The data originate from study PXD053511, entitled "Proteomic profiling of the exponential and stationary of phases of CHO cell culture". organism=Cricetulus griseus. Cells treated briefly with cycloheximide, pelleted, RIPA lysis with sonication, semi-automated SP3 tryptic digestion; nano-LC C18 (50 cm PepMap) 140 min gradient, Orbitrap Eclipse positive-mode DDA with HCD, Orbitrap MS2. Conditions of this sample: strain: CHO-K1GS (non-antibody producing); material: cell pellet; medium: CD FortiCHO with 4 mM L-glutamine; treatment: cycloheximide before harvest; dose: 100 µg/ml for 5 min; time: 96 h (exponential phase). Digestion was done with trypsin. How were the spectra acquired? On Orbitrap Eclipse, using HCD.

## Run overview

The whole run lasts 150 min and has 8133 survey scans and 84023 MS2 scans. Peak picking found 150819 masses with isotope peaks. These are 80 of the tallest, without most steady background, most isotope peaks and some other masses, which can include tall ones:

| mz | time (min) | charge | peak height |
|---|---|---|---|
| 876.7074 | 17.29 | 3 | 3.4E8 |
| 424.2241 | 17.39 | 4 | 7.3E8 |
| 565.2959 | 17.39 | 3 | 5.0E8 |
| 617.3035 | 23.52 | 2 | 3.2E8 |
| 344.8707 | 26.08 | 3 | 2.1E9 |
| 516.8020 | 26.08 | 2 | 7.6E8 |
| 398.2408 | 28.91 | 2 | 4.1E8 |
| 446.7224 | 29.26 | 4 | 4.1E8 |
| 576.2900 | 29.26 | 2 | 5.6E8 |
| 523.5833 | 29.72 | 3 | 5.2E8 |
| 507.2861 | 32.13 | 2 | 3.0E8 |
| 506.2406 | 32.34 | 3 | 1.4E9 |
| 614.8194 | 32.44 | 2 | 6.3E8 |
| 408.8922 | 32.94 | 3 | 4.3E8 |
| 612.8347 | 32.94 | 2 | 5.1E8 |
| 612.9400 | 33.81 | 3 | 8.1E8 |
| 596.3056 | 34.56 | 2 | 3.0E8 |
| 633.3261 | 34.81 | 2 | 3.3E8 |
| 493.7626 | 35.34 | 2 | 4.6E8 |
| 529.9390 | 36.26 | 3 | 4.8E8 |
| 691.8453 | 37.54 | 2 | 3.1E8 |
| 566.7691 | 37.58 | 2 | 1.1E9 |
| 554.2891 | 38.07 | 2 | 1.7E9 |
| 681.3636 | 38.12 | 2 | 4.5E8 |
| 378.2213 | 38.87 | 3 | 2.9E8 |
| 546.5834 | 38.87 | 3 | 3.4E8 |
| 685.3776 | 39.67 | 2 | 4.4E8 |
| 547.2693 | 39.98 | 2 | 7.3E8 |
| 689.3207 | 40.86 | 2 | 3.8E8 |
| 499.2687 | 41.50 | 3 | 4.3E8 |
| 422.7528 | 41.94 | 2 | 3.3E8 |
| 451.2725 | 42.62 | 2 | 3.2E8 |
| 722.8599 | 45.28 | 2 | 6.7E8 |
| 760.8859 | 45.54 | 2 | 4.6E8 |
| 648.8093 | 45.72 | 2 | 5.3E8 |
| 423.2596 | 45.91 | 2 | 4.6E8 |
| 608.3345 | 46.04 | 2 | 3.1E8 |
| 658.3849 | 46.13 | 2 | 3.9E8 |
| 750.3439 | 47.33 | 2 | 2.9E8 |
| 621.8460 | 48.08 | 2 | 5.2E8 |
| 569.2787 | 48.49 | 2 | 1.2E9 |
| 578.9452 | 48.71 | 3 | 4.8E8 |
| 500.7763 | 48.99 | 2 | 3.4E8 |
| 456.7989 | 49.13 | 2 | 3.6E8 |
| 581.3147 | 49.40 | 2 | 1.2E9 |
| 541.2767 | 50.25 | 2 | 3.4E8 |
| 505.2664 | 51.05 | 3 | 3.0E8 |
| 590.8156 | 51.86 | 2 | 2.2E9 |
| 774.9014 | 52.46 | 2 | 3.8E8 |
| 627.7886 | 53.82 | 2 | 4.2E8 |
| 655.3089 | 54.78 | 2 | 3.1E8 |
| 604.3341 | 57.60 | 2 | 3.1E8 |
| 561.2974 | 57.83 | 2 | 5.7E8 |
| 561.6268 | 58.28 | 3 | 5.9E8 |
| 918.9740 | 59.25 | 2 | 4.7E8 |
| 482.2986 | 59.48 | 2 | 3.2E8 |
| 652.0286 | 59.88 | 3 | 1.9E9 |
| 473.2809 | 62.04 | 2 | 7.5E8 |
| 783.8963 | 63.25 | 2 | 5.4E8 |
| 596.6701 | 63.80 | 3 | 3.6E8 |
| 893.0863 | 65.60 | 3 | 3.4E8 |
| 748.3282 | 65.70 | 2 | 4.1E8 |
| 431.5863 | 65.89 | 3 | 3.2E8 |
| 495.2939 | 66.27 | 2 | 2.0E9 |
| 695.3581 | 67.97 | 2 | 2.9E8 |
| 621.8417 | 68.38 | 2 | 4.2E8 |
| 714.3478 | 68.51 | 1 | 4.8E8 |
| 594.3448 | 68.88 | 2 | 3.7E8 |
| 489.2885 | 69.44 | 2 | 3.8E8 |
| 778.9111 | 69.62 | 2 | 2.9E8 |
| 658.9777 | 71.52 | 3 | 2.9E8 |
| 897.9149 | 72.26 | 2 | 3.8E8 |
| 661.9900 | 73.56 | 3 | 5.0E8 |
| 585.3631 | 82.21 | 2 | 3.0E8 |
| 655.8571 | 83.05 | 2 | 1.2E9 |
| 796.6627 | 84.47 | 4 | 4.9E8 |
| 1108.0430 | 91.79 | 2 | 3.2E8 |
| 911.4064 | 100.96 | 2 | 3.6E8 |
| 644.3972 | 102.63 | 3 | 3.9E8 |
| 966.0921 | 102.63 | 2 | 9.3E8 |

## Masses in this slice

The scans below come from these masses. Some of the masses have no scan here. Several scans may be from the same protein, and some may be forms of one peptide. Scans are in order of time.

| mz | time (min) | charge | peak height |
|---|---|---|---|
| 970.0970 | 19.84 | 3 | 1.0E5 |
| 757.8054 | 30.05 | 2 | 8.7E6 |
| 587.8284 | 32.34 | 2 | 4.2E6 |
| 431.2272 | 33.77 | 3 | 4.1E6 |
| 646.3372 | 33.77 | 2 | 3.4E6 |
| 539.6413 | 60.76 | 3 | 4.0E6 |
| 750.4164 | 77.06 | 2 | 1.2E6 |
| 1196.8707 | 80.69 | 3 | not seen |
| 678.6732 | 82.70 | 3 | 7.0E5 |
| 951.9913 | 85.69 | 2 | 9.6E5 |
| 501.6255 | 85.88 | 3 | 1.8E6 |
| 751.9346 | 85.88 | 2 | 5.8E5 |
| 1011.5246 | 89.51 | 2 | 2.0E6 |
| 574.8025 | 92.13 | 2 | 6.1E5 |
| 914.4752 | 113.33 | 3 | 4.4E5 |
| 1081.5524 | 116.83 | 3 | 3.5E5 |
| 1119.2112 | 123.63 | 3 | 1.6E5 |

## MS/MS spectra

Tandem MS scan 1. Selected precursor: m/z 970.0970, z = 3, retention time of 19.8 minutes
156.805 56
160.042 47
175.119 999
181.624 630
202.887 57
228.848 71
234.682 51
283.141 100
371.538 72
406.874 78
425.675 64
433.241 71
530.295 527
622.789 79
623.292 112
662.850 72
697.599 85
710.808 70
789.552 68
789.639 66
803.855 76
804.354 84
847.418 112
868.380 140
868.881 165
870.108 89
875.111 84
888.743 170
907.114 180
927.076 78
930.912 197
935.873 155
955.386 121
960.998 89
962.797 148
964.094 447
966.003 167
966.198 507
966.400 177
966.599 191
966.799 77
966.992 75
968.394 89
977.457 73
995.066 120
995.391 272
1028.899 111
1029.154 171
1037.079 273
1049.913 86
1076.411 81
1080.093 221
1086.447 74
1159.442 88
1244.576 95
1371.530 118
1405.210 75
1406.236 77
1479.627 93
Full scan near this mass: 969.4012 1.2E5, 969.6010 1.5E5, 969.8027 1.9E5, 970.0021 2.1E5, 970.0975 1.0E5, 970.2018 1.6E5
Fragment annotation: none
Candidate: no peptide assigned

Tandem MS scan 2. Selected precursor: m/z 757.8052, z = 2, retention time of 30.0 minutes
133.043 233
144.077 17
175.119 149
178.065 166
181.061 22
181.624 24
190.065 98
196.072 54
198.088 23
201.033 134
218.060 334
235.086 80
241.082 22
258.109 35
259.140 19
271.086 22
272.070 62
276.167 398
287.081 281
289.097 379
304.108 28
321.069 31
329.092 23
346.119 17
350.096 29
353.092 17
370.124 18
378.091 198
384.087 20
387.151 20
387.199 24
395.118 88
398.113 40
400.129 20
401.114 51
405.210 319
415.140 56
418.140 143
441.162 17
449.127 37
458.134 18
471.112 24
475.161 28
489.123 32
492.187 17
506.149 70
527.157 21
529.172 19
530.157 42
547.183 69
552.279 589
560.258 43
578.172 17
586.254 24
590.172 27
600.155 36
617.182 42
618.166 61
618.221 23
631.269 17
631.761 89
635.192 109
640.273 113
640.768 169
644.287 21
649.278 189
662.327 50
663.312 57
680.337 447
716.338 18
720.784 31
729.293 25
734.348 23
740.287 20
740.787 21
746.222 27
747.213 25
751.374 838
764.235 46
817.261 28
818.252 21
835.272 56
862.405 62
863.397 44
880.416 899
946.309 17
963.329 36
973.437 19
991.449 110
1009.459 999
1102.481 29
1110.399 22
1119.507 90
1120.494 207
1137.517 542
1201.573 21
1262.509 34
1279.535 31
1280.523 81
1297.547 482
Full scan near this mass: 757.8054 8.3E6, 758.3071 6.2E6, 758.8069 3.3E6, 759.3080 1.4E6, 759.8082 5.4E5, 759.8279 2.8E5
Fragment annotation:
175.119	y1
276.167	y2
405.210	y3
552.279	y4
680.337	y5
751.374	y6
880.416	y7
1009.459	y8
1137.517	y9
1297.547	y10
649.278	y10(2+)
729.293	y11(2+)
218.060	b2
378.091	b3
506.149	b4
635.192	b5
764.235	b6
835.272	b7
963.329	b8
1110.399	b9
259.140	y2-NH3
387.199	y3-H2O
662.327	y5-H2O
663.312	y5-NH3
734.348	y6-NH3
862.405	y7-H2O
863.397	y7-NH3
991.449	y8-H2O
1119.507	y9-H2O
1120.494	y9-NH3
560.258	y9-H2O(2+)
1279.535	y10-H2O
1280.523	y10-NH3
640.273	y10-H2O(2+)
640.768	y10-NH3(2+)
720.784	y11-NH3(2+)
489.123	b4-NH3
617.182	b5-H2O
618.166	b5-NH3
746.222	b6-H2O
747.213	b6-NH3
817.261	b7-H2O
818.252	b7-NH3
946.309	b8-NH3
190.065	a2
350.096	a3
258.109	internal QE
289.097	internal C[Carbamidomethyl]Q
321.069	internal C[Carbamidomethyl]C[Carbamidomethyl]
387.151	internal QEE
400.129	internal C[Carbamidomethyl]QE-H2O
418.140	internal C[Carbamidomethyl]QE
449.127	internal C[Carbamidomethyl]C[Carbamidomethyl]Q
547.183	internal C[Carbamidomethyl]QEE
578.172	internal C[Carbamidomethyl]C[Carbamidomethyl]QE
133.043	immonium C(cam)
Candidate: GC[Carbamidomethyl]C[Carbamidomethyl]QEEAQFETR [very high]

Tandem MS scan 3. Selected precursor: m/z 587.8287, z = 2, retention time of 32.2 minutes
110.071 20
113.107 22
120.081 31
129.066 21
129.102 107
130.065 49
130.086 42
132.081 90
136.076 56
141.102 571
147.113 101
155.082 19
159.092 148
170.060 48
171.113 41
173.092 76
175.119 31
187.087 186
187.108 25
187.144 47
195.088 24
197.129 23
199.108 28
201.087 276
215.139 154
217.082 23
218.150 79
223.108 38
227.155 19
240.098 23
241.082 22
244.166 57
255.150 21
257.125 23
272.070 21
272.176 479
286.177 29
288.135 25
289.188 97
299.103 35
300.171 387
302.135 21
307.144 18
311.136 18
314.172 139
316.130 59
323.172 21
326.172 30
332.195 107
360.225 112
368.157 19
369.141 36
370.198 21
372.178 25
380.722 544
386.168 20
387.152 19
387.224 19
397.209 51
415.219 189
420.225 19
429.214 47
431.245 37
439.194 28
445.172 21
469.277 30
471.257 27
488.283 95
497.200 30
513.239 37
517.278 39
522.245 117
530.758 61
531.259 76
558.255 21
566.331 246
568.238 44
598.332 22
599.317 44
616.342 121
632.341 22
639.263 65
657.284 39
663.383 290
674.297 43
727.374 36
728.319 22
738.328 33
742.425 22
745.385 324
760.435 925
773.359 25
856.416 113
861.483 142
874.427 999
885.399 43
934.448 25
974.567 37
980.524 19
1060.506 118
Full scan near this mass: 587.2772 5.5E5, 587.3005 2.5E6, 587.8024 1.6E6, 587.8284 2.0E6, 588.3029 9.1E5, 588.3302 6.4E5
Fragment annotation:
147.113	y1
244.166	y2
469.277	y4
566.331	y5
663.383	y6
332.195	y6(2+)
760.435	y7
380.722	y7(2+)
861.483	y8
431.245	y8(2+)
974.567	y9
201.087	b2
314.172	b3
415.219	b4
129.102	y1-H2O
130.086	y1-NH3
397.209	b4-H2O
173.092	a2
286.177	a3
387.224	a4
323.172	internal PPQ
420.225	internal PPPQ
517.278	internal PPPPQ
Candidate: AEITPPPPQPK [very high]
Probably co-isolated: LWEEQQAAAK (2+, m/z 587.30): y2 218.150, y3 289.188, b2 300.171, y4 360.225, b3 429.214, y5 488.283, b4 558.255, y6 616.342, y7 745.385, y8 874.427, y9 1060.506

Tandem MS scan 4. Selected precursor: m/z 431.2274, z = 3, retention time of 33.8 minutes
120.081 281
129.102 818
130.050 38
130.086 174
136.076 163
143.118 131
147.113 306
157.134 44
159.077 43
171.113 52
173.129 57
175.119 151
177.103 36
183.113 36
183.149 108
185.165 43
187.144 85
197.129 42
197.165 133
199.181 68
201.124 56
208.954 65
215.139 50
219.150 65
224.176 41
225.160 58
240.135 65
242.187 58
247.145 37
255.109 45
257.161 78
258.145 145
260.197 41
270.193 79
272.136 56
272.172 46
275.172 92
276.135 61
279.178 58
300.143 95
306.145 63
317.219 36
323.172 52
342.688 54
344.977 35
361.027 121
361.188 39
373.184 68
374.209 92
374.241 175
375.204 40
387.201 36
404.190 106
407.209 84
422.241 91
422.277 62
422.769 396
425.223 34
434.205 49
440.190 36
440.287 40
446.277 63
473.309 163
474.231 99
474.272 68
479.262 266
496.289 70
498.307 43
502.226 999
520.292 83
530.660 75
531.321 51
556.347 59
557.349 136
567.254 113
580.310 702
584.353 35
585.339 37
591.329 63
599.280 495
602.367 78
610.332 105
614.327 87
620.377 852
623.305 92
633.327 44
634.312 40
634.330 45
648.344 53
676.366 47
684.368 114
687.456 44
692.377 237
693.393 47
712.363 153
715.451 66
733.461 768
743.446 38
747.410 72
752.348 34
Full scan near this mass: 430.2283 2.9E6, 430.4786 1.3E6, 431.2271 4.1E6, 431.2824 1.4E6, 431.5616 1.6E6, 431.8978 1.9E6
Fragment annotation:
147.113	y1
275.172	y2
422.241	y3
479.262	y4
240.135	y4(2+)
580.310	y5
693.393	y6
272.136	b2
373.184	b3
502.226	b4
599.280	b5
300.143	b5(2+)
712.363	b6
407.209	b7(2+)
129.102	y1-H2O
130.086	y1-NH3
257.161	y2-H2O
258.145	y2-NH3
676.366	y6-NH3
255.109	b2-NH3
474.231	a4
684.368	a6
425.223	precursor-H2O(3+)
306.145	internal TGF
387.201	internal RTE
434.205	internal TGFQ
120.081	immonium F
Candidate: DRTEPITGFQK [very high]
Probably co-isolated: RLPENLYNDR (3+, m/z 430.56): y1 175.119, b2 270.193, y3 404.190, b4 496.289, y4 567.254, b5 610.332

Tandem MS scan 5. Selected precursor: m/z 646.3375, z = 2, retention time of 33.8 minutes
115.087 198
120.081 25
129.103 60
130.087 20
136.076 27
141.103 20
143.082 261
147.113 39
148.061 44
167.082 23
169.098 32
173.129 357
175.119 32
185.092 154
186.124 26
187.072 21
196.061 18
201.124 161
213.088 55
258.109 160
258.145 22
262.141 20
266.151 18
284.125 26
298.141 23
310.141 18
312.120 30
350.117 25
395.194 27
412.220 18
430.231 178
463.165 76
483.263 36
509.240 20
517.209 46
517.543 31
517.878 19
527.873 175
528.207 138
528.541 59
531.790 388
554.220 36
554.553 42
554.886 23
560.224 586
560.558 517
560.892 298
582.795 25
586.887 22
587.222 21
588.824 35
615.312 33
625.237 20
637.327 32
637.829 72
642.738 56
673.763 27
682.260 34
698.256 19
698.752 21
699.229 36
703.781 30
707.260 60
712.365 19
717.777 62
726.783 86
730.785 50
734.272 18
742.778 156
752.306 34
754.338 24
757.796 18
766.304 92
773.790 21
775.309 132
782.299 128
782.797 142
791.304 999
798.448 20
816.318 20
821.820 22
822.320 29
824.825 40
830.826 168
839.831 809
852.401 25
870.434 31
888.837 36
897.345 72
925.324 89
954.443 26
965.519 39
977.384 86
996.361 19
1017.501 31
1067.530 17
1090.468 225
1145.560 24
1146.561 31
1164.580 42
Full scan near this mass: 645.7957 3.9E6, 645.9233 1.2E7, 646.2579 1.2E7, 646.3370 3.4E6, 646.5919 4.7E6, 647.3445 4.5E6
Fragment annotation:
147.113	y1
588.824	y10(2+)
712.365	b6
870.434	b8
1017.501	b9
1145.560	b10
129.103	y1-H2O
130.087	y1-NH3
258.145	y2-NH3
637.327	precursor-H2O(2+)
637.829	precursor-NH3(2+)
120.081	immonium F
1146.561	b10 M+1
Candidate: DRTEPITGFQK [high]

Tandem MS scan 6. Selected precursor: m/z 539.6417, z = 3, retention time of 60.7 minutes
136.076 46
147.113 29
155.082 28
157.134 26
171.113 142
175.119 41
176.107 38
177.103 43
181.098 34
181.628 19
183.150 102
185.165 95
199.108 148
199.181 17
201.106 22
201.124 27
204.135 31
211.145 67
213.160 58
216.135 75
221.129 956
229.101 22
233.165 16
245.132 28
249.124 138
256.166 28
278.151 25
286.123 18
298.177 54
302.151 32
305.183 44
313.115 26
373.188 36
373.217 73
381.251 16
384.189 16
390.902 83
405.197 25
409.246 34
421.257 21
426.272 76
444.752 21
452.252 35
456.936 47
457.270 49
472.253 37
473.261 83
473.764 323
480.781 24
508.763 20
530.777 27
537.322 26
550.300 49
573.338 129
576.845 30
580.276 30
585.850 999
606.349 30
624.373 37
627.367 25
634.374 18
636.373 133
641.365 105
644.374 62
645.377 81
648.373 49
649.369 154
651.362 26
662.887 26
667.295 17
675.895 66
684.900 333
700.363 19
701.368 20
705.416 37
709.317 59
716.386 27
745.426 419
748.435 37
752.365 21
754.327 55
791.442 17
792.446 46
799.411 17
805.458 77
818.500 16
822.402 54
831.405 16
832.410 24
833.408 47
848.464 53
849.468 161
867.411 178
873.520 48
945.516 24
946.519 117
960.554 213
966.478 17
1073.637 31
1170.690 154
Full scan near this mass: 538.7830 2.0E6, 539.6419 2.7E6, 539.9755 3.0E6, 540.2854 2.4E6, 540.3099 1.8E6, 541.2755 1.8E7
Fragment annotation:
147.113	y1
204.135	y2
305.183	y3
452.252	y4
648.373	y6
745.426	y7
373.217	y7(2+)
873.520	y8
960.554	y9
480.781	y9(2+)
1073.637	y10
537.322	y10(2+)
1170.690	y11
585.850	y11(2+)
636.373	y12(2+)
684.900	y13(2+)
456.936	y13(3+)
249.124	b2
576.845	y11-H2O(2+)
627.367	y12-H2O(2+)
675.895	y13-H2O(2+)
221.129	a2
171.113	internal PT-CO
181.098	internal PT-H2O
183.150	internal PI-CO
199.108	internal PT
201.124	internal IS
211.145	internal PI
216.135	internal SK
298.177	internal PIS
409.246	internal PTPI
426.272	internal PISK
624.373	internal PTPISK
457.270	y13(3+) M+1
Candidate: TFPTPISKPPVFTGK [very high]

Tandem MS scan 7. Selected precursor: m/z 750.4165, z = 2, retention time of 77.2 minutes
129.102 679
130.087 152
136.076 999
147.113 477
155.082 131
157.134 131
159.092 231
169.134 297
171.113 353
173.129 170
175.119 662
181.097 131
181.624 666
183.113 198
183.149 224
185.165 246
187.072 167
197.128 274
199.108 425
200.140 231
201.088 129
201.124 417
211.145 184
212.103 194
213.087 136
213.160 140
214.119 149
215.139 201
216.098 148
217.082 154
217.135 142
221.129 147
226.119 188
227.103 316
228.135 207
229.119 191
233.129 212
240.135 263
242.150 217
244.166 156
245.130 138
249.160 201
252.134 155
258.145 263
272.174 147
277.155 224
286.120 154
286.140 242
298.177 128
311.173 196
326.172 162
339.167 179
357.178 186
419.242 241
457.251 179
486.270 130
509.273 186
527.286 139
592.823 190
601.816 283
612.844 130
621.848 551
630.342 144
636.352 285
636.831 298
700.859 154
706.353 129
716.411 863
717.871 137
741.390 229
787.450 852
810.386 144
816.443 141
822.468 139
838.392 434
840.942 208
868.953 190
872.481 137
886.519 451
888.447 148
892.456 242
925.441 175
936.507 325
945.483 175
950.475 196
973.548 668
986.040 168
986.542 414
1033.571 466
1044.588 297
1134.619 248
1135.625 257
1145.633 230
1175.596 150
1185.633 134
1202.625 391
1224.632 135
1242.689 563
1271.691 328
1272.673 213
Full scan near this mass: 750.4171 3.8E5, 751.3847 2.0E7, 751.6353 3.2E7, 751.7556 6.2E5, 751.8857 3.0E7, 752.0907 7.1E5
Fragment annotation:
175.119	y1
419.242	y3
716.411	y6
787.450	y7
886.519	y8
973.548	y9
1044.588	y10
1145.633	y11
1242.689	y12
621.848	y12(2+)
258.145	b3
527.286	b6
612.844	y12-H2O(2+)
240.135	b3-H2O
509.273	b6-H2O
298.177	internal SLP
357.178	internal PTAS
Candidate: GSLPTASVAPSLPFR [very high]

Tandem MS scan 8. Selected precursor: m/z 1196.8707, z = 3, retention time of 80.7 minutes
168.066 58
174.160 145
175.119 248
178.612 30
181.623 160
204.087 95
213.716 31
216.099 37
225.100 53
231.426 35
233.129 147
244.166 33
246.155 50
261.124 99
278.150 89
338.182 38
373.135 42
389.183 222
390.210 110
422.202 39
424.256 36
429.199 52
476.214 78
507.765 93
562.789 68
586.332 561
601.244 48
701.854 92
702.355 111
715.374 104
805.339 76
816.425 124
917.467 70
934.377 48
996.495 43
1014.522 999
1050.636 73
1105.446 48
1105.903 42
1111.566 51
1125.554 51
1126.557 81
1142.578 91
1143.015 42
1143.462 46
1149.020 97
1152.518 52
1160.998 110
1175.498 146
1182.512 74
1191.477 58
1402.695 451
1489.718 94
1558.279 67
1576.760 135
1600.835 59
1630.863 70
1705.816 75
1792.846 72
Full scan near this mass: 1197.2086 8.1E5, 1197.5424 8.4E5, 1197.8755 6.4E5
Fragment annotation:
175.119	y1
390.210	y3
586.332	y5
715.374	y6
816.425	y7
917.467	y8
1014.522	y9
507.765	y9(2+)
1142.578	y10
1402.695	y12
701.854	y12(2+)
1489.718	y13
1576.760	y14
373.135	b4
601.244	b6
805.339	b8
934.377	b9
1191.477	b12
1125.554	y10-NH3
562.789	y10-H2O(2+)
216.099	a3
233.129	internal PY-CO
261.124	internal PY
389.183	internal PYQ
429.199	internal GEEL
476.214	internal SPYQ
702.355	y12(2+) M+1
Candidate: GGEELDGFEGEASSTSMISGASSPYQPTTEPVSQR [high]

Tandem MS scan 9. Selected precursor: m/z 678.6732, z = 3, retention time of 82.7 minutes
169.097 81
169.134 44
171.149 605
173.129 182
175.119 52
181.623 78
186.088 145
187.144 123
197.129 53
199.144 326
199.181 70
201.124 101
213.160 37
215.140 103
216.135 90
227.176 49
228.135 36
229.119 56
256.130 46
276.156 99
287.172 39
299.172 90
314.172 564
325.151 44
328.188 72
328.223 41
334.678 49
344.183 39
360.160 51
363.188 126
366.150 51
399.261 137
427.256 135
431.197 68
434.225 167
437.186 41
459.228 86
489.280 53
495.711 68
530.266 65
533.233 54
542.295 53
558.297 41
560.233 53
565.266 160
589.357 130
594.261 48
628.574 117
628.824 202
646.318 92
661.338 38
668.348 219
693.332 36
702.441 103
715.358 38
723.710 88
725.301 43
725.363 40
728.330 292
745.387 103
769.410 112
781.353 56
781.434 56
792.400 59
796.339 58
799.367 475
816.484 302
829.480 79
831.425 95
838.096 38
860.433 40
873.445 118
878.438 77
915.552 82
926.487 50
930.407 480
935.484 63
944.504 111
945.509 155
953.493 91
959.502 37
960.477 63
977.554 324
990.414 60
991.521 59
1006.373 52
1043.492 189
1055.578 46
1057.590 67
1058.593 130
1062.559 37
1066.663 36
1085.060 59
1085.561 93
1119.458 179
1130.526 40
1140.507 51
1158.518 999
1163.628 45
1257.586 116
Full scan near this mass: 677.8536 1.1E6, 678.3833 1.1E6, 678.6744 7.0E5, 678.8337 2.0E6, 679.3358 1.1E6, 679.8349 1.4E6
Fragment annotation:
589.357	y5
702.441	y6
816.484	y7
915.552	y8
715.358	b6
990.414	b8
495.711	b8(2+)
1119.458	b9
560.233	b9(2+)
Candidate: IPHFGYC[Carbamidomethyl]DEVNLTELVK [high]
Probably co-isolated: VVDLMAYMASKE (2+, m/z 678.83): b2 199.144, y2 276.156, b3 314.172, y3 363.188, b4 427.256, y4 434.225, b5 558.297, y5 565.266, y6 728.330, b7 792.400, y7 799.367, y8 930.407, y9 1043.492, y10 1158.518, y11 1257.586

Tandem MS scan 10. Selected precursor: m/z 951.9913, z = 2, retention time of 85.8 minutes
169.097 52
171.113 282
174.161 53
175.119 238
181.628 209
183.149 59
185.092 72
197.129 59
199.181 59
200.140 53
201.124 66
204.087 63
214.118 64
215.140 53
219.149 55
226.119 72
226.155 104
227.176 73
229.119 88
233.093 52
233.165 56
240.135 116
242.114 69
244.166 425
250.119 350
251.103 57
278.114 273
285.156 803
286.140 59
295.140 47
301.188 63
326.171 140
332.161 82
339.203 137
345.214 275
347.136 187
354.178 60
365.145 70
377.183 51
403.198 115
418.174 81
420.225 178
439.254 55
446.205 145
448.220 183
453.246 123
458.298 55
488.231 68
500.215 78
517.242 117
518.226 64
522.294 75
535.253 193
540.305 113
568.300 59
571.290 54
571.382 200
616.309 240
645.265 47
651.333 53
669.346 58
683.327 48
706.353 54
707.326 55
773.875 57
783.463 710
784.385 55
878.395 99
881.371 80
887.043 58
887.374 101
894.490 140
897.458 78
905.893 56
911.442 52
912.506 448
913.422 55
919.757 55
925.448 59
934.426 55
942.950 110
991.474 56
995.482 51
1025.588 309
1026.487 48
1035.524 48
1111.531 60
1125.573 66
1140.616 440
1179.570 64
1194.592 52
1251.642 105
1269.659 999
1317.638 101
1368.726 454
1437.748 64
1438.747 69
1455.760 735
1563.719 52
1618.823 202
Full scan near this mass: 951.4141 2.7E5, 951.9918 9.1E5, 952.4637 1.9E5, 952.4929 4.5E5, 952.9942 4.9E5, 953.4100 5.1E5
Fragment annotation:
244.166	y2
345.214	y3
458.298	y4
571.382	y5
783.463	y7
912.506	y8
1025.588	y9
1140.616	y10
1269.659	y11
1368.726	y12
1455.760	y13
1618.823	y14
171.113	b2
285.156	b3
448.220	b4
535.253	b5
878.395	b8
991.474	b9
226.155	y2-H2O
894.490	y8-H2O
1251.642	y11-H2O
1437.748	y13-H2O
517.242	b5-H2O
518.226	b5-NH3
616.309	b6-H2O
420.225	a4
197.129	internal LT-H2O
199.181	internal LL-CO
201.124	internal VE-CO
214.118	internal VN
215.140	internal LT
227.176	internal LL
229.119	internal VE
233.093	internal YS-H2O
250.119	internal NY-CO
251.103	internal YS
278.114	internal NY
326.171	internal PDL
347.136	internal NYS-H2O
365.145	internal NYS
377.183	internal VNY
439.254	internal PDLL
540.305	internal PDLLT
1438.747	y13-H2O M+1
Candidate: AVNYSVEDIEPDLLTPK [very high]

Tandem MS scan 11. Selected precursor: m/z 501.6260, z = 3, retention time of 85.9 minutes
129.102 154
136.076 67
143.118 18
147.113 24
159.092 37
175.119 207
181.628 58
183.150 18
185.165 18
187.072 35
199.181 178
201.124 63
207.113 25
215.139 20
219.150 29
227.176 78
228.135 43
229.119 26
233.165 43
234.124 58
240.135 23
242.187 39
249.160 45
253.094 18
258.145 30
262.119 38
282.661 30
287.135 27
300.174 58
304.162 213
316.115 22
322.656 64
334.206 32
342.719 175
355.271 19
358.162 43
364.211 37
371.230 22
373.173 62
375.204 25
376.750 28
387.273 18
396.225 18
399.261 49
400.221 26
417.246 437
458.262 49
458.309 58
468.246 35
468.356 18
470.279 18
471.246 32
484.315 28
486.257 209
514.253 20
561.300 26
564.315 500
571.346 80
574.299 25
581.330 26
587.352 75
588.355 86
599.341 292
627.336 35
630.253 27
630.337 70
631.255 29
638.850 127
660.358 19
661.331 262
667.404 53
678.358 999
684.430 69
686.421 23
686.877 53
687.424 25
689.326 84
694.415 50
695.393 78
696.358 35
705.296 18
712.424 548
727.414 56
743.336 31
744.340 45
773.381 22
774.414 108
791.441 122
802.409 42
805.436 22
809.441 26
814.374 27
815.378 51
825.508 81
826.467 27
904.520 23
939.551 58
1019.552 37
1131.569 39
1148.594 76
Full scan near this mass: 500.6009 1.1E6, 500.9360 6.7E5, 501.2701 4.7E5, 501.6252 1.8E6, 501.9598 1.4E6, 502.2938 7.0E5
Fragment annotation:
175.119	y1
304.162	y2
417.246	y3
564.315	y4
282.661	y4(2+)
678.358	y5
791.441	y6
396.225	y6(2+)
904.520	y7
1019.552	y8
1148.594	y9
638.850	y10(2+)
695.393	y11(2+)
227.176	b2
355.271	b3
484.315	b4
599.341	b5
300.174	b5(2+)
712.424	b6
825.508	b7
939.551	b8
470.279	b8(2+)
287.135	y2-NH3
400.221	y3-NH3
661.331	y5-NH3
774.414	y6-NH3
1131.569	y9-NH3
630.337	y10-NH3(2+)
686.877	y11-NH3(2+)
581.330	b5-H2O
694.415	b6-H2O
199.181	a2
571.346	a5
684.430	a6
201.124	internal DI-CO
228.135	internal LN
229.119	internal DI
234.124	internal NF-CO
240.135	internal KE-H2O
242.187	internal LK
258.145	internal KE
262.119	internal NF
358.162	internal EDI
371.230	internal LKE
373.173	internal KED
375.204	internal LNF
471.246	internal EDIL
486.257	internal LKED
Candidate: ILKEDILNFLER [very high]
Probably co-isolated: DHFTELAVEAVLR (3+, m/z 500.60): b2 253.094, y3 387.273, y4 458.309, y5 587.352, b5 630.253, y6 686.421, b6 743.336, b7 814.374

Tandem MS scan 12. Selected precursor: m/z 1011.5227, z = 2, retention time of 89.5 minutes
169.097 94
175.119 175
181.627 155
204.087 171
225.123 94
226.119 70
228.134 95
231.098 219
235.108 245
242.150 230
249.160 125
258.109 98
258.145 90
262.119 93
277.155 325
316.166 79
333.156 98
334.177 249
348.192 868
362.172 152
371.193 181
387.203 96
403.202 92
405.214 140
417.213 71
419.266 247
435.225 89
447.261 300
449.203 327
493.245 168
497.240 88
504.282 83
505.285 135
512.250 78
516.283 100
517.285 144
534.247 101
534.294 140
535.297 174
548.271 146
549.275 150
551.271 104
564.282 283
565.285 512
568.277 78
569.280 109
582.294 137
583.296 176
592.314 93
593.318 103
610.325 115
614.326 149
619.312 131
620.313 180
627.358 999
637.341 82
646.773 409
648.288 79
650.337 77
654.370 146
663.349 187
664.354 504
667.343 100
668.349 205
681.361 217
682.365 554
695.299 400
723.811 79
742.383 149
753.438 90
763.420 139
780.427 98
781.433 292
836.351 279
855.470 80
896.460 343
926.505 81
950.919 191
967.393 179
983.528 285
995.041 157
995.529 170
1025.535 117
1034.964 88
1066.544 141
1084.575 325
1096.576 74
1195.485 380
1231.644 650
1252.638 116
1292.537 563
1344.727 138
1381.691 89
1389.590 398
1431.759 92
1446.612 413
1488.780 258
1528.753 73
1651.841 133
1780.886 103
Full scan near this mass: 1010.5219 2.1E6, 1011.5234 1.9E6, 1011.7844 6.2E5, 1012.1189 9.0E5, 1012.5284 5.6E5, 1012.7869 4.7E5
Fragment annotation:
175.119	y1
627.358	y5
742.383	y6
855.470	y7
926.505	y8
983.528	y9
1084.575	y10
1231.644	y11
1344.727	y12
1431.759	y13
1488.780	y14
1651.841	y15
1780.886	y16
242.150	b2
371.193	b3
610.325	y5-NH3
664.354	y12-NH3(2+)
225.123	b2-NH3
258.145	internal GSI
348.192	internal SIF
405.214	internal GSIF
Candidate: LQEYGSIFTGALDPNLQR [very high]
Probably co-isolated: GAINMGDAFSPAPAGTQGPPPMMGMNMNNR (3+, m/z 1011.45): y3 403.202, y4 534.247, y5 648.288, y7 836.351, y8 967.393, y10 1195.485, y11 1292.537, y12 1389.590, y13 1446.612

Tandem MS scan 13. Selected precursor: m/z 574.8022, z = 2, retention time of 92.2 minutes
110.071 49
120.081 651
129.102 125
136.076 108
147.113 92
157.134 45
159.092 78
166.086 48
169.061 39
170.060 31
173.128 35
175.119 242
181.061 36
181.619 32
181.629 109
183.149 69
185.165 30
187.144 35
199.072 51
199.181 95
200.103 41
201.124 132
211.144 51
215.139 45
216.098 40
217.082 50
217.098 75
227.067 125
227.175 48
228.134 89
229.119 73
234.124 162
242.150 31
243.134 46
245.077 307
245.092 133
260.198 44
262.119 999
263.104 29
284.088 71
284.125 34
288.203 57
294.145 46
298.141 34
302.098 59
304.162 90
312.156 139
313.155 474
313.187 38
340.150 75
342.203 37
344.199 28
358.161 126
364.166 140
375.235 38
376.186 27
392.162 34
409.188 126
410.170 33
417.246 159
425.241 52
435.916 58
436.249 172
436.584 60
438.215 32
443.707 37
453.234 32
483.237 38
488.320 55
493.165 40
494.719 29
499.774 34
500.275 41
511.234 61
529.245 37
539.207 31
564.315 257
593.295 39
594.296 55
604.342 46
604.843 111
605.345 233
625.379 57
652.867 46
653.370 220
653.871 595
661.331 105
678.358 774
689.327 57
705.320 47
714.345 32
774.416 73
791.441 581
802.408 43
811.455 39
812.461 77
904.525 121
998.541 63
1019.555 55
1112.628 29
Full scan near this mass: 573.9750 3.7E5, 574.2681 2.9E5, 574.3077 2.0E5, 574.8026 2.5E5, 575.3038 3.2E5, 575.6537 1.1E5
Compared with scan 11, this peptide measures about 354.27 Da lighter. Recurring here: that scan's y1, y2, y3, y4, y5, y6, y7 and y8. Moved by the same mass: scan 11's b5 to 245.077 (b2 here), b6 to 358.161 (b3 here).
Fragment annotation:
175.119	y1
304.162	y2
417.246	y3
564.315	y4
678.358	y5
791.441	y6
904.525	y7
1019.555	y8
245.077	b2
358.161	b3
661.331	y5-NH3
774.416	y6-NH3
227.067	b2-H2O
340.150	b3-H2O
453.234	b4-H2O
714.345	b6-H2O
217.082	a2
342.203	internal DIL
120.081	immonium F
Candidate: EDILNFLER [very high]

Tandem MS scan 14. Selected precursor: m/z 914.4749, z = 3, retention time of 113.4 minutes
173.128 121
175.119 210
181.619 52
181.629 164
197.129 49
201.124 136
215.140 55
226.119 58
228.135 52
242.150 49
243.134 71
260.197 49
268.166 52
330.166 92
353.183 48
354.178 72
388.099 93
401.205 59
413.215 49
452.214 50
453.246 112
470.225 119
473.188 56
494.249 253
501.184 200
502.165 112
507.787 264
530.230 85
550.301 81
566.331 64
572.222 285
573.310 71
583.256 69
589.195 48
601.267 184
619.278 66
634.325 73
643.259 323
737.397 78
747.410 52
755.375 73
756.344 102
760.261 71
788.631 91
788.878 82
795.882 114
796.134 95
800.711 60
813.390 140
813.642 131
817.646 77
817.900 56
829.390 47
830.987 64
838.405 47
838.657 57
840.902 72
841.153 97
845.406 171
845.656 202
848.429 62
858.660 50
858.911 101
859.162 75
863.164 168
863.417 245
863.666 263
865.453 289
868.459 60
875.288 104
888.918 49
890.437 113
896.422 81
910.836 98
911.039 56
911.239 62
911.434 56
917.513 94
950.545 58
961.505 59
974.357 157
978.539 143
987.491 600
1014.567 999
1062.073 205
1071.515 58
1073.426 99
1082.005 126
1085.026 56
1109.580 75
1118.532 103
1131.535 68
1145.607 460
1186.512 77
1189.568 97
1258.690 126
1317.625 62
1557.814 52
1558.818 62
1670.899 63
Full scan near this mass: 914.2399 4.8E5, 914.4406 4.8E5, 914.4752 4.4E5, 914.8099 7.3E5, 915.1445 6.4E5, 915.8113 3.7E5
Fragment annotation:
260.197	y2
634.325	y5
747.410	y6
917.513	y8
1014.567	y9
507.787	y9(2+)
1145.607	y10
573.310	y10(2+)
1258.690	y11
1557.814	y14
1670.899	y15
1062.073	y20(2+)
201.124	b2
330.166	b3
401.205	b4
619.278	b6
1071.515	b11
470.225	b5-H2O
601.267	b6-H2O
173.128	a2
226.119	internal PGA
268.166	internal PGL
354.178	internal PGAQ
413.215	internal LGNQ
453.246	internal PGAQV
566.331	internal PGAQVL
1558.818	y14 M+1
Candidate: SLEASMPGAQVLGNQIMPGLLNMEIK [very high]

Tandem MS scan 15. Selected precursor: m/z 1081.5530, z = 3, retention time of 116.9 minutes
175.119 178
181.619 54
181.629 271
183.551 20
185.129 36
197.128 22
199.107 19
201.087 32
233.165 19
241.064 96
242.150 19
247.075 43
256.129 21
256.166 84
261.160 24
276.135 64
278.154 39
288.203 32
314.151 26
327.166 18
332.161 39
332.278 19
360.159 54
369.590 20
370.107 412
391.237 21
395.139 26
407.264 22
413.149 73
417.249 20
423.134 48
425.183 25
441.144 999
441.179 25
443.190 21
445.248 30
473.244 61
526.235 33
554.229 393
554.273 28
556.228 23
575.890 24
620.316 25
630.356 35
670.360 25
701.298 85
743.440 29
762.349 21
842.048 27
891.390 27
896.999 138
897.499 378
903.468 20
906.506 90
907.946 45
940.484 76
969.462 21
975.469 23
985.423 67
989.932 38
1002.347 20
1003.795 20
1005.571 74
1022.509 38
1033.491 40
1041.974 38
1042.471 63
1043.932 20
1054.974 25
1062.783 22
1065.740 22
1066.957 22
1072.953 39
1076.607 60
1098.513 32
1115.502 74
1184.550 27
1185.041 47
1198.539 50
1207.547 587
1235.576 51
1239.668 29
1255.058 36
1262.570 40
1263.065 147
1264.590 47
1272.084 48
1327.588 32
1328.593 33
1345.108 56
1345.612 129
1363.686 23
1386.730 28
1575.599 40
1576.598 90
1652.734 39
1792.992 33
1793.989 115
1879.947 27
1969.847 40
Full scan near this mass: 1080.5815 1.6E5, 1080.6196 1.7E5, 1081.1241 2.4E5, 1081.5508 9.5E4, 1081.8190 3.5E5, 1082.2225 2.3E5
Fragment annotation:
175.119	y1
630.356	y5
743.440	y6
906.506	y7
1005.571	y8
1076.607	y9
1239.668	y10
1879.947	y16
940.484	y16(2+)
1363.686	b12
670.360	b6-H2O
Candidate: EGLQFIQSPLSYPGTQEQYAVYLQDLVR [high]

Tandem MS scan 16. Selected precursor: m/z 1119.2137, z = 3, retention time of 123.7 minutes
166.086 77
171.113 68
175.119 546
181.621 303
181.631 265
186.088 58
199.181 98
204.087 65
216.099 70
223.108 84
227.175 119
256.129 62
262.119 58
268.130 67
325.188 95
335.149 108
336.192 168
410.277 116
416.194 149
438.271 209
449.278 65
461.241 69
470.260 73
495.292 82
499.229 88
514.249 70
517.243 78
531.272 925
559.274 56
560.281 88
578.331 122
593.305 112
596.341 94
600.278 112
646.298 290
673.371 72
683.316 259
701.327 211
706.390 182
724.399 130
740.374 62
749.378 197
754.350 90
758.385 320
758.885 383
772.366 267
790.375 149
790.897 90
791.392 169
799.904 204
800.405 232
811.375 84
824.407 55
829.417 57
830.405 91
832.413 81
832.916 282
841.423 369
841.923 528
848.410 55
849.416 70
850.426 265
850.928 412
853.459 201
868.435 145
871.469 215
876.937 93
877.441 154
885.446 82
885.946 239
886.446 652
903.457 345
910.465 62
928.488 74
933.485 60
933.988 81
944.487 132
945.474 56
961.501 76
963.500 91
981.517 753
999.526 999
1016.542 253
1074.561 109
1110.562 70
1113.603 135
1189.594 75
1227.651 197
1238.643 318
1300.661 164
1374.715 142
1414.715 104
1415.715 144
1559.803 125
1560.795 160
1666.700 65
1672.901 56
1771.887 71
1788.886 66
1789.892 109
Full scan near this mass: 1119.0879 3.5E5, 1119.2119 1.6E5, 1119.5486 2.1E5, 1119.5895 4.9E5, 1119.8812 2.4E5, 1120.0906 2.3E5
Fragment annotation:
175.119	y1
335.149	y2
531.272	y4
646.298	y5
1113.603	y9
1227.651	y10
1374.715	y11
1559.803	y13
1672.901	y14
848.410	b8
961.501	b9
514.249	y4-NH3
830.405	b8-H2O
1666.700	b15-NH3
1560.795	y13 M+1
Candidate: ELGFSSNLLC[Carbamidomethyl]SSC[Carbamidomethyl]DLLGQFNLLQLDPVC[Carbamidomethyl]R [high]

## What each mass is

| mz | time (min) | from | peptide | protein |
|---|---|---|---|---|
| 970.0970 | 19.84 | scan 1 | unknown | - |
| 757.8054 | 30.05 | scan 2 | GC[Carbamidomethyl]C[Carbamidomethyl]QEEAQFETR | Selenof |
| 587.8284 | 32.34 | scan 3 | AEITPPPPQPK | Dihydrolipoamide acetyltransferase component of pyruvate dehydrogenase complex (A0A9J7F613) |
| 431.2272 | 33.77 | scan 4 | DRTEPITGFQK | Dihydrolipoamide acetyltransferase component of pyruvate dehydrogenase complex (A0A9J7F613) |
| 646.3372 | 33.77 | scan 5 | DRTEPITGFQK | Dihydrolipoamide acetyltransferase component of pyruvate dehydrogenase complex (A0A9J7F613) |
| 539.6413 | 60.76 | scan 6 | TFPTPISKPPVFTGK | Dihydrolipoamide acetyltransferase component of pyruvate dehydrogenase complex (A0A9J7F613) |
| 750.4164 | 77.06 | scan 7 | GSLPTASVAPSLPFR | Zc3h7a |
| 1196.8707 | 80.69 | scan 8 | GGEELDGFEGEASSTSMISGASSPYQPTTEPVSQR | Cmtm4 |
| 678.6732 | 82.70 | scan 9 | IPHFGYC[Carbamidomethyl]DEVNLTELVK | Dihydrolipoamide acetyltransferase component of pyruvate dehydrogenase complex (A0A9J7F613) |
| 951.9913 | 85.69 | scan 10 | AVNYSVEDIEPDLLTPK | Zc3h7a |
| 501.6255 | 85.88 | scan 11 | ILKEDILNFLER | Dihydrolipoamide acetyltransferase component of pyruvate dehydrogenase complex (A0A9J7F613) |
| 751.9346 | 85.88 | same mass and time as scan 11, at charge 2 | ILKEDILNFLER | Dihydrolipoamide acetyltransferase component of pyruvate dehydrogenase complex (A0A9J7F613) |
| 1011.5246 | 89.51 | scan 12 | LQEYGSIFTGALDPNLQR | Putative WAS protein family-like protein (A0A061IDF0) |
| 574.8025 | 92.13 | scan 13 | EDILNFLER | Dihydrolipoamide acetyltransferase component of pyruvate dehydrogenase complex (A0A9J7F613) |
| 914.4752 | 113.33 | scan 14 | SLEASMPGAQVLGNQIMPGLLNMEIK | Zc3h7a |
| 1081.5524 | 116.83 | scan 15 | EGLQFIQSPLSYPGTQEQYAVYLQDLVR | Zc3h7a |
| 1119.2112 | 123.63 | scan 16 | ELGFSSNLLC[Carbamidomethyl]SSC[Carbamidomethyl]DLLGQFNLLQLDPVC[Carbamidomethyl]R | Selenof |

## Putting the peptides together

- Scans 2 and 16: 2 peptides of Selenoprotein F (Selenof, A0A9J7HWN9). These scans cover residues 40-80 of its 162 residues.
- Scans 3, 4, 5, 6, 9, 11 and 13: 6 peptides of Dihydrolipoamide acetyltransferase component of pyruvate dehydrogenase complex (LOC100759869, A0A9J7F613). These scans cover residues 284-295, 307-317, 320-345 and 357-373 of its 566 residues.
- Scans 7, 10, 14 and 15: 4 peptides of Zinc finger CCCH domain-containing protein 7A isoform X1 (Zc3h7a, A0A9J7GAP7). These scans cover residues 17-44, 196-212, 308-322 and 685-710 of its 972 residues.